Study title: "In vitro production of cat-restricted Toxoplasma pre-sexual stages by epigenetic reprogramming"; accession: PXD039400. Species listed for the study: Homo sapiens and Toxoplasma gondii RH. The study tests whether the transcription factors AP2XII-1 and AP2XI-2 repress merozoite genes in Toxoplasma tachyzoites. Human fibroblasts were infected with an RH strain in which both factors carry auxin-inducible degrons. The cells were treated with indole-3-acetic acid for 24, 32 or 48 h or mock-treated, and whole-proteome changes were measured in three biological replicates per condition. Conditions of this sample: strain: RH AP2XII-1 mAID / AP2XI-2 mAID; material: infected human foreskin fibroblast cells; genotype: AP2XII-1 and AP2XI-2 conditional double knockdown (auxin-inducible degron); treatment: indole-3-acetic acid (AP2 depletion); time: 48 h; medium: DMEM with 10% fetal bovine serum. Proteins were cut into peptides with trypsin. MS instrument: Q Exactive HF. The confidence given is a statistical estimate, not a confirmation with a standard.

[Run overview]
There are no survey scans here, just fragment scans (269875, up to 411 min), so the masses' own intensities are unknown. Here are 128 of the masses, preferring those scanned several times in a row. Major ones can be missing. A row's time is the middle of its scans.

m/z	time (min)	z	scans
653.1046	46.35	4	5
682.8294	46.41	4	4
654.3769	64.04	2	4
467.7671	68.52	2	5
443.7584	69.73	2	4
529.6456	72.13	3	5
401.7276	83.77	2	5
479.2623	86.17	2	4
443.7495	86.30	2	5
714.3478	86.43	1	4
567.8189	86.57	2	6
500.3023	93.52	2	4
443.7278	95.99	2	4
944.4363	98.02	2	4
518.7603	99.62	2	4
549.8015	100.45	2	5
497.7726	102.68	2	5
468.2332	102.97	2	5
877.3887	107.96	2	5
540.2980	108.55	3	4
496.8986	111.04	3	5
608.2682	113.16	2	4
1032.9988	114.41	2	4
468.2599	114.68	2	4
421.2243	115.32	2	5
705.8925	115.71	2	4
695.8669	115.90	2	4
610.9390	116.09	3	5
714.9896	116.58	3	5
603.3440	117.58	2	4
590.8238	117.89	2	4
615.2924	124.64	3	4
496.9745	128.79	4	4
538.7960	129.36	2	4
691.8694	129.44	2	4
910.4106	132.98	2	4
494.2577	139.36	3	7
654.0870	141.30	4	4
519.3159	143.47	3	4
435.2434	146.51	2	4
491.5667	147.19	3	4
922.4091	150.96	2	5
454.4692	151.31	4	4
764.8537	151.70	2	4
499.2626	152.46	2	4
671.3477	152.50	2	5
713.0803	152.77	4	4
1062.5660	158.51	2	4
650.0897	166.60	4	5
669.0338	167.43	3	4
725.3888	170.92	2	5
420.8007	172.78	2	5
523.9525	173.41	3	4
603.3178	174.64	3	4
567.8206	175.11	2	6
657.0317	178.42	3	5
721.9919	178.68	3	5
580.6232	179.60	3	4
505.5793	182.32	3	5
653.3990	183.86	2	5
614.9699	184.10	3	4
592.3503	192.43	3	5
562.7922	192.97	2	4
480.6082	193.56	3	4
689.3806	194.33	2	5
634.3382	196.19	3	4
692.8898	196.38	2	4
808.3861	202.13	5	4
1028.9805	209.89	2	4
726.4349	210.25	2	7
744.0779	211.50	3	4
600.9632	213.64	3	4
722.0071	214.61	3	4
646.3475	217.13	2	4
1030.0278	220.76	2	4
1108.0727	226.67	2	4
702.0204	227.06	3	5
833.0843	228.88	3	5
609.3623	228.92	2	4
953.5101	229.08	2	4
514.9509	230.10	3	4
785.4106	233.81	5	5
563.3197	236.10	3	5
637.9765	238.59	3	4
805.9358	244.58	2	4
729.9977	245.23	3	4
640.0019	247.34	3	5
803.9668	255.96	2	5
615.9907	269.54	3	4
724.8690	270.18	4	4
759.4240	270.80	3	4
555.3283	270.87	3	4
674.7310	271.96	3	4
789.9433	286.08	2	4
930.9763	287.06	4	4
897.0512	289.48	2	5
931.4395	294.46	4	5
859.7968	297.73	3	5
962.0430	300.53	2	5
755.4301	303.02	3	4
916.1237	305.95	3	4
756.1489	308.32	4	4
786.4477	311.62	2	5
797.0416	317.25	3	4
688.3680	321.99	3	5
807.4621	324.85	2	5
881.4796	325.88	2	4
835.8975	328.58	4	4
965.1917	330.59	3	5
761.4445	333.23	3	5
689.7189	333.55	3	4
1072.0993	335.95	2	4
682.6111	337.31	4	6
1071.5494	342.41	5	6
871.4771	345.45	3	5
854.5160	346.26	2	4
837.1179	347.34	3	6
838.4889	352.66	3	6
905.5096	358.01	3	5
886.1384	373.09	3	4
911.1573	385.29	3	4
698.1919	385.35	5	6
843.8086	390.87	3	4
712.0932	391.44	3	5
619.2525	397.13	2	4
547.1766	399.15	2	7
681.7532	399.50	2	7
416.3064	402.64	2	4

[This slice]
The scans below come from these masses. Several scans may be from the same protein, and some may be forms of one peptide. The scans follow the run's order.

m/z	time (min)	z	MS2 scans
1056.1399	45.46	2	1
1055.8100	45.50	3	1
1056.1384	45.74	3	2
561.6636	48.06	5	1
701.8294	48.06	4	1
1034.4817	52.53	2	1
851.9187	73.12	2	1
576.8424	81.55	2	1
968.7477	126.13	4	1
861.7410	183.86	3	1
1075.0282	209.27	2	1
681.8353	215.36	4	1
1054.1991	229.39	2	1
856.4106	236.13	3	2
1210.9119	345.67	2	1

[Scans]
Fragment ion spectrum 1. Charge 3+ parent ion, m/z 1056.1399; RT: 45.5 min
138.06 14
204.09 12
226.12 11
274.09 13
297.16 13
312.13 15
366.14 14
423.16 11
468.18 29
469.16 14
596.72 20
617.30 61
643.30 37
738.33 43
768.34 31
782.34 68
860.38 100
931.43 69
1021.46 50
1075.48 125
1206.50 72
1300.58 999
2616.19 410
Annotation:
internal PQ: 226.12
internal PQA: 297.16
y6+: 617.30
b9+: 782.34
y9+: 860.38
y12+: 1075.48
b13-NH3+: 1206.50
y14+: 1300.58
First choice: GGNGAEPQAPESQPTQSTQPQGSAGADQEGGAR with an M+1 precursor
How sure: 25%
Alternative assignments: GGNGAEPQAPESQ[+0.9840]PTQSTQPQGSAGADQEGGAR (confidence 15%); GGNGAEPQAPESQPTQ[+0.9840]STQPQGSAGADQEGGAR (confidence 5%); GGNGAEPQAPESQPTQSTQ[+0.9840]PQGSAGADQEGGAR (confidence 5%)
Either deamidation, or the instrument picked a heavier isotope.

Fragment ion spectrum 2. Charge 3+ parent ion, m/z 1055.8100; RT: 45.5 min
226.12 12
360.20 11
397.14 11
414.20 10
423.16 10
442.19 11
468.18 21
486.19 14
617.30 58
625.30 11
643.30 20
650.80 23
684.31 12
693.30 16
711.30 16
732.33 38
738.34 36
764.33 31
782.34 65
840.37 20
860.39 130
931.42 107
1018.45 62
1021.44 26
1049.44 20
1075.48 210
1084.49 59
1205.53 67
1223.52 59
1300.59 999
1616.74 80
Annotation:
internal PQ: 226.12
y4+: 360.20
internal SQPT: 414.20
internal PESQ: 442.19
b6-H2O+: 468.18
b6+: 486.19
y6+: 617.30
internal PTQSTQ: 643.30
y14++: 650.80
b8-H2O+: 693.30
b8+: 711.30
y7+: 732.33
b9-H2O+: 764.33
b9+: 782.34
y9+: 860.39
y10+: 931.42
y11+: 1018.45
y12+: 1075.48
b13-H2O+: 1205.53
b13+: 1223.52
y14+: 1300.59
y17+: 1616.74
First choice: GGNGAEPQAPESQPTQSTQPQGSAGADQEGGAR
How sure: 90%
Alternative assignments: -

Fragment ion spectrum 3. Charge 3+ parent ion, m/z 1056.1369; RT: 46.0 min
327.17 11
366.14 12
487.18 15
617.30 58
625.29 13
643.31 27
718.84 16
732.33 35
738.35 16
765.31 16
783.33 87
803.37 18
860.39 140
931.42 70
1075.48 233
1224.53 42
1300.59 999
Relative to scan 2, the neutral mass is about 0.98 Da heavier. The peaks in common include that scan's y6+, y7+, y9+, y10+, y12+ and y14+. Moved by the same mass: that scan's b6+ to 487.18, b9+ to 783.33, b13+ to 1224.53.
Annotation:
internal QPT: 327.17
b6+: 487.18
y6+: 617.30
internal PTQSTQ: 643.31
y7+: 732.33
b9+: 783.33
y8+: 803.37
y9+: 860.39
y10+: 931.42
y12+: 1075.48
b13+: 1224.53
y14+: 1300.59
First choice: GGN[+0.9840]GAEPQAPESQPTQSTQPQGSAGADQEGGAR
How sure: 80%
Alternative assignments: -

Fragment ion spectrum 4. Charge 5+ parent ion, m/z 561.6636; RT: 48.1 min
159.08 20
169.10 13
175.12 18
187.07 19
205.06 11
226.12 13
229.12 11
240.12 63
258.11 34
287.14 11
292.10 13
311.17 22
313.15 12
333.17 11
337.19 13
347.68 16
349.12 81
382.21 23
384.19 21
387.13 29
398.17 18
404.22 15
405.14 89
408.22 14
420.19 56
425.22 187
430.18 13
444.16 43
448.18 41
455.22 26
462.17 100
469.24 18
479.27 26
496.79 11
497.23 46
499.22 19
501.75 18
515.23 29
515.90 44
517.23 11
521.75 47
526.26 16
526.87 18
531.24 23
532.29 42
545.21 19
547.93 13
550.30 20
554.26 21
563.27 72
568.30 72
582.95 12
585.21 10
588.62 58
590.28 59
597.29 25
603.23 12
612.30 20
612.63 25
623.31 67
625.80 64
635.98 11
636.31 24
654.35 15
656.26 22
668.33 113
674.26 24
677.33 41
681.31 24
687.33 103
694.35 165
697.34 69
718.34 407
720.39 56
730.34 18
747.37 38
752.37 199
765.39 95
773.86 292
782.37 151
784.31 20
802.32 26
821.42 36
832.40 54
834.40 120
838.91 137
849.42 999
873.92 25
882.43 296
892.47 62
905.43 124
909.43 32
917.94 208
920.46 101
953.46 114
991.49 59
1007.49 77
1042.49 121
Annotation:
a2+: 159.08
internal PA: 169.10
y1+: 175.12
b2+: 187.07
internal AGP: 226.12
b3+: 258.11
y9++: 521.75
y5+: 568.30
b6-H2O+: 585.21
y16+++: 588.62
y10++: 590.28
b6+: 603.23
y17+++: 612.30
y17+++ 13C: 612.63
y11++: 625.80
y18+++: 635.98
b7-H2O+: 656.26
y19+++: 668.33
b7+: 674.26
y12-NH3++: 681.31
y20+++: 687.33
y6+: 697.34
y13++: 718.34
y14-NH3++: 773.86
y14++: 782.37
b9-H2O+: 784.31
b9+: 802.32
y7+: 834.40
y15++: 838.91
y16-NH3++: 873.92
y16++: 882.43
y8+: 905.43
y17-NH3++: 909.43
y17++: 917.94
y18++: 953.46
y9+: 1042.49
First choice: GEASEEAAGPAASLQGQAHHAHEGAQHR
How sure: 99%
Alternative assignments: -

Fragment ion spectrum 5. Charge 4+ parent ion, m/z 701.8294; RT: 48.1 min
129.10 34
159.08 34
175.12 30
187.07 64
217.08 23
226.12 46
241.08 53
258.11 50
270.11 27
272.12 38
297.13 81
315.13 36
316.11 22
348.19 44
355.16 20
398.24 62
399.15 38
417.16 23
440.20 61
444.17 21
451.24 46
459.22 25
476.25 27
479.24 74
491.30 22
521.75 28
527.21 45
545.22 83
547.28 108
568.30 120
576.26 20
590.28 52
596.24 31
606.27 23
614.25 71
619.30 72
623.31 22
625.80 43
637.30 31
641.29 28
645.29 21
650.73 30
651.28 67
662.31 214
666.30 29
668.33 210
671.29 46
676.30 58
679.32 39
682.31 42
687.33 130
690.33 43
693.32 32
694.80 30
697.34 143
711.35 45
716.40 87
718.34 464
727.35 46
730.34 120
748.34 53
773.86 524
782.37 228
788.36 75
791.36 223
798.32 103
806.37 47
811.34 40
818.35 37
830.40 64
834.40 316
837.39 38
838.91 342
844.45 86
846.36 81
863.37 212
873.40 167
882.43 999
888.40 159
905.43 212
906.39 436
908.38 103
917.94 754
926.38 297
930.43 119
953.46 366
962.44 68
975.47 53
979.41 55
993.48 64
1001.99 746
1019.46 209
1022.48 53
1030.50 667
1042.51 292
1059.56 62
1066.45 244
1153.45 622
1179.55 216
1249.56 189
Same neutral mass as scan 4, in a different charge state and at about the same time. Shared peaks include scan 4's y13++, y14++, y15++, y16++, y17++, y18++, y19+++ and y20+++.
Annotation:
a2+: 159.08
y1+: 175.12
b2+: 187.07
internal SE: 217.08
internal AGP: 226.12
b3+: 258.11
internal EAA: 272.12
internal EASE: 417.16
y13+++: 479.24
y9++: 521.75
y5+: 568.30
y10++: 590.28
y11++: 625.80
y19+++: 668.33
y6-H2O+: 679.32
y20+++: 687.33
y6+: 697.34
y13++: 718.34
y14-NH3++: 773.86
y14++: 782.37
y15-NH3++: 830.40
y7+: 834.40
y15++: 838.91
y26+++: 873.40
y16++: 882.43
y8-NH3+: 888.40
y8+: 905.43
y17++: 917.94
y18++: 953.46
y19-NH3++: 993.48
y19++: 1001.99
y20++: 1030.50
y9+: 1042.51
y10+: 1179.55
First choice: GEASEEAAGPAASLQGQAHHAHEGAQHR
How sure: 98%
Alternative assignments: -

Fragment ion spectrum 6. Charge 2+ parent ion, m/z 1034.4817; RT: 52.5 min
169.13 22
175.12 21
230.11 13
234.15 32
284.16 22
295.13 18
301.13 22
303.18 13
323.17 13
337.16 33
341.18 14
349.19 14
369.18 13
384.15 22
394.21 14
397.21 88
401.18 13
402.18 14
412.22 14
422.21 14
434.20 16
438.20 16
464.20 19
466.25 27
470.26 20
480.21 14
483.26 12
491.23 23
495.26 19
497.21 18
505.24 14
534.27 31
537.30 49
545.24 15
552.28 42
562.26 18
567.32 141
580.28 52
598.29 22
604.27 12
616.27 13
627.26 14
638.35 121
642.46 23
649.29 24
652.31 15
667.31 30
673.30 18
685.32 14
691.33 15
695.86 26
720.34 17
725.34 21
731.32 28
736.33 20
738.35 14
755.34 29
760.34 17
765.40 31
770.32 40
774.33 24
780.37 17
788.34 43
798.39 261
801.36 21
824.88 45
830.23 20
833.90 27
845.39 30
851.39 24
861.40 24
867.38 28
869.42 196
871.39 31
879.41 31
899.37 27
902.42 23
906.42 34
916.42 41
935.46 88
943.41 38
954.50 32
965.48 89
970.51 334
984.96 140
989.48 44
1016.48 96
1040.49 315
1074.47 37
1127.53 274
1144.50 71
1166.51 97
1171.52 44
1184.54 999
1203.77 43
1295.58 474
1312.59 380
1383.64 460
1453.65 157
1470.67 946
Annotation:
b3+: 230.11
y2+: 234.15
internal PVS: 284.16
internal GPVS: 341.18
b5-NH3+: 384.15
y3+: 397.21
b5+: 401.18
internal C[+57.0215]AGL: 402.18
internal PVSAQ: 483.26
y5+: 567.32
b7-NH3+: 580.28
y6+: 638.35
b8-NH3+: 667.31
b9-NH3+: 738.35
y7-H2O+: 780.37
y7+: 798.39
y17-H2O++: 824.88
y17++: 833.90
y8+: 869.42
y10+: 1040.49
y11+: 1127.53
y12-H2O+: 1166.51
y12+: 1184.54
y13-NH3+: 1295.58
y13+: 1312.59
y14+: 1383.64
y15-NH3+: 1453.65
y15+: 1470.67
First choice: SAANGPVSAQGSGNAC[+57.0215]AGLYSK with an M+1 precursor
How sure: 90%
Alternative assignments: -

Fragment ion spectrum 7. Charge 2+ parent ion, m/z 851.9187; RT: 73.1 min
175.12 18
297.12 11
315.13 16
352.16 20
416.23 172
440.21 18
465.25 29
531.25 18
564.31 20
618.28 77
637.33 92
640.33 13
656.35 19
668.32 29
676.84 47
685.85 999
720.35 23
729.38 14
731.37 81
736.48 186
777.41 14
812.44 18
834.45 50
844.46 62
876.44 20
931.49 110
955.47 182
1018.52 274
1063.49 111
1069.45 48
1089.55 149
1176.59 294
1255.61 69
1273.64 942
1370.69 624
Annotation:
y1+: 175.12
b4-H2O+: 315.13
y4+: 416.23
internal PPSAS: 440.21
y5+: 531.25
y6+: 618.28
y13++: 637.33
y14-H2O++: 676.84
y14++: 685.85
y7+: 731.37
y8+: 844.46
y9+: 931.49
y10+: 1018.52
y11+: 1089.55
y12+: 1176.59
y13+: 1273.64
y14+: 1370.69
First choice: ASSSPPSASSLLSDGPSR
How sure: 99%
Alternative assignments: -

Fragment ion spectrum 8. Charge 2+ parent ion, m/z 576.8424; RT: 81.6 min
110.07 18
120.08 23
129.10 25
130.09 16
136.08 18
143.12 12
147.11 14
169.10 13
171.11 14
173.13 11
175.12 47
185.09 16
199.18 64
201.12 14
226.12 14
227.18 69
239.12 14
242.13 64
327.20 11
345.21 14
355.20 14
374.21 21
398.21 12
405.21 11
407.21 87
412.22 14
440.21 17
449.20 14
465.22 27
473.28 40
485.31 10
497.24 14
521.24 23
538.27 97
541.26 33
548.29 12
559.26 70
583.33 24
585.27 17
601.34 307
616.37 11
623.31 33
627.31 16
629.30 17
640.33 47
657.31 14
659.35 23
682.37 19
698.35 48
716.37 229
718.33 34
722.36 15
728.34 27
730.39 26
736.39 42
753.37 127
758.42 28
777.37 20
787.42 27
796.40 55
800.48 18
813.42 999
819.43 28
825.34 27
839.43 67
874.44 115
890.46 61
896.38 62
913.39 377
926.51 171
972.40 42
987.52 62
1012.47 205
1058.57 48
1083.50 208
Annotation:
internal AV-CO: 143.12
internal AV: 171.11
y1+: 175.12
a2+: 199.18
b2+: 227.18
y3+: 374.21
y8-H2O++: 398.21
y8++: 407.21
internal PDGAV: 440.21
y4+: 473.28
y6+: 601.34
y7+: 716.37
y8-NH3+: 796.40
y8+: 813.42
y9+: 926.51
First choice: LLLPDGAVAQR
How sure: 99%
Alternative assignments: -

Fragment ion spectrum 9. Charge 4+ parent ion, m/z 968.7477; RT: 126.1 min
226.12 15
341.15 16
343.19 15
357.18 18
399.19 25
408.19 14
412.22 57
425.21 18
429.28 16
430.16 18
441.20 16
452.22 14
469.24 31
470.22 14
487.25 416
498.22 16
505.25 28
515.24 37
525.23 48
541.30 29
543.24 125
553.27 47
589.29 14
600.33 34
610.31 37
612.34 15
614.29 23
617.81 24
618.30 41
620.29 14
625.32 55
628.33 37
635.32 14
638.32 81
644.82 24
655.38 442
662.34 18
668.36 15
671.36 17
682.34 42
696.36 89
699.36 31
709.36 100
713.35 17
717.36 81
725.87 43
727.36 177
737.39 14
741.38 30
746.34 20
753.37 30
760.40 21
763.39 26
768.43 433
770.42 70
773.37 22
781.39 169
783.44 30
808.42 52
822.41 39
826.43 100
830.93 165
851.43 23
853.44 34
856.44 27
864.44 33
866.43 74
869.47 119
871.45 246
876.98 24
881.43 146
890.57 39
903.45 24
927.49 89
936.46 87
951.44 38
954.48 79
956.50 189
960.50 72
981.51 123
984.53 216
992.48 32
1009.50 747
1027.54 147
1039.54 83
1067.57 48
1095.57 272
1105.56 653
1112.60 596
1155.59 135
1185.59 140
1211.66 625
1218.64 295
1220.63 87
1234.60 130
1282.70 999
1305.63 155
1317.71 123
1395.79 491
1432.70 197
Annotation:
internal PAG: 226.12
internal PAGD: 341.15
b2+: 343.19
internal ASTP: 357.18
internal QPQA: 425.21
y5-H2O+: 469.24
y5-NH3+: 470.22
y5+: 487.25
b9++: 505.25
internal PQAQQ: 553.27
y6+: 600.33
b11++: 617.81
b5+: 625.32
b12-NH3++: 644.82
a6+: 668.36
b6+: 696.36
b13++: 717.36
b7+: 753.37
y8+: 768.43
b14++: 781.39
b15-NH3++: 822.41
b15++: 830.93
a8+: 853.44
y26+++: 856.44
b16++: 866.43
y9+: 869.47
b8+: 881.43
y10+: 956.50
a9+: 981.51
b9-NH3+: 992.48
b9+: 1009.50
y11+: 1027.54
b24++: 1220.63
b11+: 1234.60
b12+: 1305.63
y14+: 1432.70
First choice: RWGPQAGQQPQAQQVAGGKPVQAAFEEASTPAIPAGDK
How sure: 99%
Alternative assignments: -
Probable second peptide in the scan: DAGEGLLAVQITDPEGKPK, 2+, precursor 969.52. Ions: y4+ 429.28, b5+ 430.16, b6+ 543.24, y6+ 655.38, b8+ 727.36, b9+ 826.43, y8+ 871.45, y9+ 984.53, b11+ 1067.57, y10+ 1112.60, y11+ 1211.66, y12+ 1282.70, y13+ 1395.79

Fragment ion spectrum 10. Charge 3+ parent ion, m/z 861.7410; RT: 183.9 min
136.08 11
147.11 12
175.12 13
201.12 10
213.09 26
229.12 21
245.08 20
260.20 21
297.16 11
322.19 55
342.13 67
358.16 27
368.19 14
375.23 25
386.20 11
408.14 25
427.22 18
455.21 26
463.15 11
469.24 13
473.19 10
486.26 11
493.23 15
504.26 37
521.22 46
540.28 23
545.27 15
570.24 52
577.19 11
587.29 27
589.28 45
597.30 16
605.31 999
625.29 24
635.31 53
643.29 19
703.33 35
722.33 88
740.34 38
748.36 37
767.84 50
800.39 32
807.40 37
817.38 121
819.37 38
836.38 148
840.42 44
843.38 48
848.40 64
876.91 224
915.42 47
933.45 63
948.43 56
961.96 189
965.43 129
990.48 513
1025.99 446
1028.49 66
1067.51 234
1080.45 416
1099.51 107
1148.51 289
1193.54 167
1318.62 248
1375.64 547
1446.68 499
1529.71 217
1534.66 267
Annotation:
y1+: 175.12
b4-H2O+: 297.16
y2+: 322.19
b5-H2O+: 368.19
b5+: 386.20
b6-CH4SO+: 469.24
b7-CH4SO+: 540.28
y5-H2O+: 587.29
b8-CH4SO+: 597.30
y5+: 605.31
b8-H2O+: 643.29
y7+: 817.38
y14++: 848.40
y15++: 876.91
y16++: 933.45
y17++: 961.96
y18++: 990.48
y19++: 1025.99
y20-CH4SO++: 1067.51
y20++: 1099.51
First choice: GGLSAM[+15.9949]AGGLGGFFNQERPDPGEFR
How sure: 90%
Alternative assignments: -

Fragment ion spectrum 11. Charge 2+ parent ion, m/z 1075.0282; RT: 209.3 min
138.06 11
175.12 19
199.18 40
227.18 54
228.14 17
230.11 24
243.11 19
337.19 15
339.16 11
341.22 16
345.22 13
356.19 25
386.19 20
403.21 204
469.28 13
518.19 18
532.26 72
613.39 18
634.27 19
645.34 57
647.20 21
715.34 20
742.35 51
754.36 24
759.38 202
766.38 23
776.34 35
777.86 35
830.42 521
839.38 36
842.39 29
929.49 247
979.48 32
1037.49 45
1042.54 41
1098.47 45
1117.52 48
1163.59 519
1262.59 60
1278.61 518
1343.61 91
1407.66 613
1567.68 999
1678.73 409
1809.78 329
Annotation:
y1+: 175.12
a2+: 199.18
b2+: 227.18
internal IN: 228.14
internal NQ: 243.11
internal LIN: 341.22
internal INQ: 356.19
y3-NH3+: 386.19
y3+: 403.21
internal LINQ: 469.28
y4+: 532.26
y5+: 645.34
y6-NH3+: 742.35
y6+: 759.38
y7+: 830.42
y14-H2O++: 839.38
y8+: 929.49
y10+: 1163.59
y11+: 1278.61
y12+: 1407.66
y13+: 1567.68
y14-NH3+: 1678.73
y15+: 1809.78
First choice: ILINQC[+57.0215]EDSFVANLEPMR
How sure: 99%
Alternative assignments: -

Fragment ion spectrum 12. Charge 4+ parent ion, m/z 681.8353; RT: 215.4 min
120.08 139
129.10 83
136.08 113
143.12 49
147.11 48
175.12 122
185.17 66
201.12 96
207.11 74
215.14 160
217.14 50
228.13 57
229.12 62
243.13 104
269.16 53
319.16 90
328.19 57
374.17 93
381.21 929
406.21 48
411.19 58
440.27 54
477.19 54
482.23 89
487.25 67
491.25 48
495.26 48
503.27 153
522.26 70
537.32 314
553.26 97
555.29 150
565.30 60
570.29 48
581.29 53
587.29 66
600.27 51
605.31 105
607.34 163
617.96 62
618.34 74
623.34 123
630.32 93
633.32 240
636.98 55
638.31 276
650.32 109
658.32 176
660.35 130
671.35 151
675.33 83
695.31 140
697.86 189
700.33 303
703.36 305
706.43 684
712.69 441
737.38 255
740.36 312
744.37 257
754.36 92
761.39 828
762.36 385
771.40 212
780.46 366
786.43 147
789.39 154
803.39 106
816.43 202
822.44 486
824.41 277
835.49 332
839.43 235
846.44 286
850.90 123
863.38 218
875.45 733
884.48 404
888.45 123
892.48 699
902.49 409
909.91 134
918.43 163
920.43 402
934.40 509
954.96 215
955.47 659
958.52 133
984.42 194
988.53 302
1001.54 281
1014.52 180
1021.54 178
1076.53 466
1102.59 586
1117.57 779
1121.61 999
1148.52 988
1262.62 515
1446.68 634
Annotation:
immonium F: 120.08
y1+: 175.12
b3+: 228.13
y6++: 381.21
y8++: 487.25
y9++: 565.30
y15+++: 617.96
y16+++: 636.98
y19+++: 712.69
y6-NH3+: 744.37
y6+: 761.39
y13++: 824.41
y16++: 954.96
y8-H2O+: 955.47
b13+: 1076.53
First choice: GGLSAMAGGLGGFFNQERPDPGEFRR with an M+1 precursor
How sure: 90%
Alternative assignments: -

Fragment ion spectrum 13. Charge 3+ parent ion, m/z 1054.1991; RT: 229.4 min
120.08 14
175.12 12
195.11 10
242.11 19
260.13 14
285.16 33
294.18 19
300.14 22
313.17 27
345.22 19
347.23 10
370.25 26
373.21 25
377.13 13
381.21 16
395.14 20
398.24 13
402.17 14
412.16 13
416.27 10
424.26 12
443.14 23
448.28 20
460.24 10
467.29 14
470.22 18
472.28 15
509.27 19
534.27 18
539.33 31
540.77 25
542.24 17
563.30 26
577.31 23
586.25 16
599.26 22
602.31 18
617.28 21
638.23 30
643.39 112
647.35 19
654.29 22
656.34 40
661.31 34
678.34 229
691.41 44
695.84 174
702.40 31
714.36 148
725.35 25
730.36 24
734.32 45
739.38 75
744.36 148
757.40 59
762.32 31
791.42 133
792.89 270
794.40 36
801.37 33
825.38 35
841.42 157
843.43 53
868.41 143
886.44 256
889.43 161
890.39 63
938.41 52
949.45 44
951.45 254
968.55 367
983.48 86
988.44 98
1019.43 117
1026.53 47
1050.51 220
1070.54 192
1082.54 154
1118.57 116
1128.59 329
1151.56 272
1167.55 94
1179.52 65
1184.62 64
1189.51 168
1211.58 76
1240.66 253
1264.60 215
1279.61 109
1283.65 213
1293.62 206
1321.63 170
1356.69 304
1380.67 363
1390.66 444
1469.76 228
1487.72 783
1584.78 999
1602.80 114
Annotation:
immonium F: 120.08
b3+: 285.16
internal PPV: 294.18
a4+: 370.25
b4-NH3+: 381.21
b4+: 398.24
internal PPVSAG: 509.27
y5+: 534.27
y6+: 647.35
b7+: 691.41
y13++: 695.84
y14++: 744.36
y15++: 792.89
y16++: 841.42
y11-NH3+: 1179.52
b13+: 1283.65
y12+: 1293.62
y13+: 1390.66
y14+: 1487.72
y15+: 1584.78
First choice: LGNLPPVSAGFTEPPPPPPPSEDAFLGQAMK with an M+2 precursor
How sure: 90%
Alternative assignments: -

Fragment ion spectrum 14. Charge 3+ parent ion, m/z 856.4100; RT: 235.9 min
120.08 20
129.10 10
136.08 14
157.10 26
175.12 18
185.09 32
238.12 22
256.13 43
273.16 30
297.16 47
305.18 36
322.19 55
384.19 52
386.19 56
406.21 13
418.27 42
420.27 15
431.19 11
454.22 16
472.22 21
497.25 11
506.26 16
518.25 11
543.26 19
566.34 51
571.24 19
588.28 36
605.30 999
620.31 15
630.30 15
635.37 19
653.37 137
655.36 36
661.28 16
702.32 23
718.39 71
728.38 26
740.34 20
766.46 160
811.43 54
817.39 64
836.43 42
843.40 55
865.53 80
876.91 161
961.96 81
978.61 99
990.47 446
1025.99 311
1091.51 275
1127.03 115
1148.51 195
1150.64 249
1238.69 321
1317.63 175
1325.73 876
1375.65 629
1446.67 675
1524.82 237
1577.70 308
Against scan 10, this peptide measures about 15.99 Da lighter. Recurring here: scan 10's y1+, y2+, y5+, y7+, y15++, y17++, y18++ and y19++. Moved by the same mass, divided by the ion's charge: that scan's y20++ to 1091.51.
Annotation:
immonium F: 120.08
y1+: 175.12
b4-H2O+: 297.16
y2+: 322.19
y9-NH3++: 543.26
b7+: 588.28
y5+: 605.30
b9+: 702.32
y7+: 817.39
y15++: 876.91
y17++: 961.96
y18++: 990.47
y19++: 1025.99
y20++: 1091.51
y21++: 1127.03
b17-NH3+: 1577.70
First choice: GGLSAMAGGLGGFFNQERPDPGEFR
How sure: 90%
Alternative assignments: -

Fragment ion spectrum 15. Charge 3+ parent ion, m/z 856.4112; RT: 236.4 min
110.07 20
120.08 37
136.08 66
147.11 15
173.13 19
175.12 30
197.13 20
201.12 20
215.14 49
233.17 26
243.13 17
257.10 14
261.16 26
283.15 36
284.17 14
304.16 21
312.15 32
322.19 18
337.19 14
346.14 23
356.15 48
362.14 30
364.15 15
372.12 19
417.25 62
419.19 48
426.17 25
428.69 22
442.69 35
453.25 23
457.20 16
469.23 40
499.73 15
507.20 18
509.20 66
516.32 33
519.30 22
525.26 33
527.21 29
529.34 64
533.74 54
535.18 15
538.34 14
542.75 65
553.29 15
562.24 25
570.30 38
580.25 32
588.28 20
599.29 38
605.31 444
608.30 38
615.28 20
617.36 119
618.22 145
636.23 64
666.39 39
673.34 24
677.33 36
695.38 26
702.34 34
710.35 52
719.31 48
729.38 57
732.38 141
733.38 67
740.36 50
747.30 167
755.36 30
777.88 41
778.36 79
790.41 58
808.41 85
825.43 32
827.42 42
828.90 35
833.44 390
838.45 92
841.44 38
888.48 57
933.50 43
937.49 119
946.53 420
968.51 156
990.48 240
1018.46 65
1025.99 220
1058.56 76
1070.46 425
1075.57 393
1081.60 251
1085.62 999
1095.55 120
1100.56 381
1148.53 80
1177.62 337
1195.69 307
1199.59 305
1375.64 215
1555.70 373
Same precursor as scan 14. The peaks in common include scan 14's b7+, y1+, y2+, y5+, y18++ and y19++.
Annotation:
immonium F: 120.08
y1+: 175.12
y2+: 322.19
b7+: 588.28
y5+: 605.31
y18++: 990.48
y19++: 1025.99
First choice: GGLSAMAGGLGGFFNQERPDPGEFR
How sure: 60%
Alternative assignments: -

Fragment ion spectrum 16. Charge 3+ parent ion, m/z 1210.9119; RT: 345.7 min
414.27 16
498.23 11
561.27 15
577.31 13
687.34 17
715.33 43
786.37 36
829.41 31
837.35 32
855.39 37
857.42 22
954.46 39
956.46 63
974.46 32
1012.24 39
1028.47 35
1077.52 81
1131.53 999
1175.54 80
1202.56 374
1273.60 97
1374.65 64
Annotation:
y4+: 561.27
b8+: 715.33
b9+: 786.37
b10-H2O+: 855.39
b11-H2O+: 954.46
y10+: 1131.53
y11+: 1202.56
y12+: 1273.60
y13+: 1374.65
First choice: EVASAGEAASVVELSQEVAEAAASTAAPSGPMTWAER
How sure: 60%
Alternative assignments: -

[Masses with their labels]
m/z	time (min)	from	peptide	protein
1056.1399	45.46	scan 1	GGNGAEPQAPESQPTQSTQPQGSAGADQEGGAR with an M+1 precursor (only a guess)	MIF4G domain-containing protein (A0A7J6K6T4), if the peptide is right
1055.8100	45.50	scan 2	GGNGAEPQAPESQPTQSTQPQGSAGADQEGGAR	MIF4G domain-containing protein (A0A7J6K6T4)
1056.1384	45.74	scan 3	GGN[+0.9840]GAEPQAPESQPTQSTQPQGSAGADQEGGAR (uncertain)	MIF4G domain-containing protein (A0A7J6K6T4), if the peptide is right
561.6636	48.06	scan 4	GEASEEAAGPAASLQGQAHHAHEGAQHR	MIF4G domain-containing protein (A0A7J6K6T4)
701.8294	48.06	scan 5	GEASEEAAGPAASLQGQAHHAHEGAQHR	MIF4G domain-containing protein (A0A7J6K6T4)
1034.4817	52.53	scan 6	SAANGPVSAQGSGNAC[+57.0215]AGLYSK with an M+1 precursor	-
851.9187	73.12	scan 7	ASSSPPSASSLLSDGPSR	MIF4G domain-containing protein (A0A7J6K6T4)
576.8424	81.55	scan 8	LLLPDGAVAQR	MIF4G domain-containing protein (A0A7J6K6T4)
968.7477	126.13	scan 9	RWGPQAGQQPQAQQVAGGKPVQAAFEEASTPAIPAGDK	MIF4G domain-containing protein (A0A7J6K6T4)
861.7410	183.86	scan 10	GGLSAM[+15.9949]AGGLGGFFNQERPDPGEFR	MIF4G domain-containing protein (A0A7J6K6T4)
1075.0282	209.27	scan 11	ILINQC[+57.0215]EDSFVANLEPMR	MIF4G domain-containing protein (A0A7J6K6T4)
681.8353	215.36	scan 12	GGLSAMAGGLGGFFNQERPDPGEFRR with an M+1 precursor	MIF4G domain-containing protein (A0A7J6K6T4)
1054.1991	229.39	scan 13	LGNLPPVSAGFTEPPPPPPPSEDAFLGQAMK with an M+2 precursor	MIF4G domain-containing protein (A0A7J6K6T4)
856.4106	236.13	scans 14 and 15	GGLSAMAGGLGGFFNQERPDPGEFR	MIF4G domain-containing protein (A0A7J6K6T4)
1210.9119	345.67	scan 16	EVASAGEAASVVELSQEVAEAAASTAAPSGPMTWAER (uncertain)	MIF4G domain-containing protein (A0A7J6K6T4), if the peptide is right

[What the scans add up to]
- Scans 2, 4, 5, 7, 8, 9, 10, 11, 12, 13 and 14: 9 peptides of MIF4G domain-containing protein (TGRH88_082070, A0A7J6K6T4, Toxoplasma gondii). These scans cover residues 1245-1272, 1276-1308, 1354-1391, 1632-1662, 1764-1774, 1865-1882, 2031-2056 and 2174-2191 of its 2668 residues. Scans 1, 3, 15 and 16 may belong here too.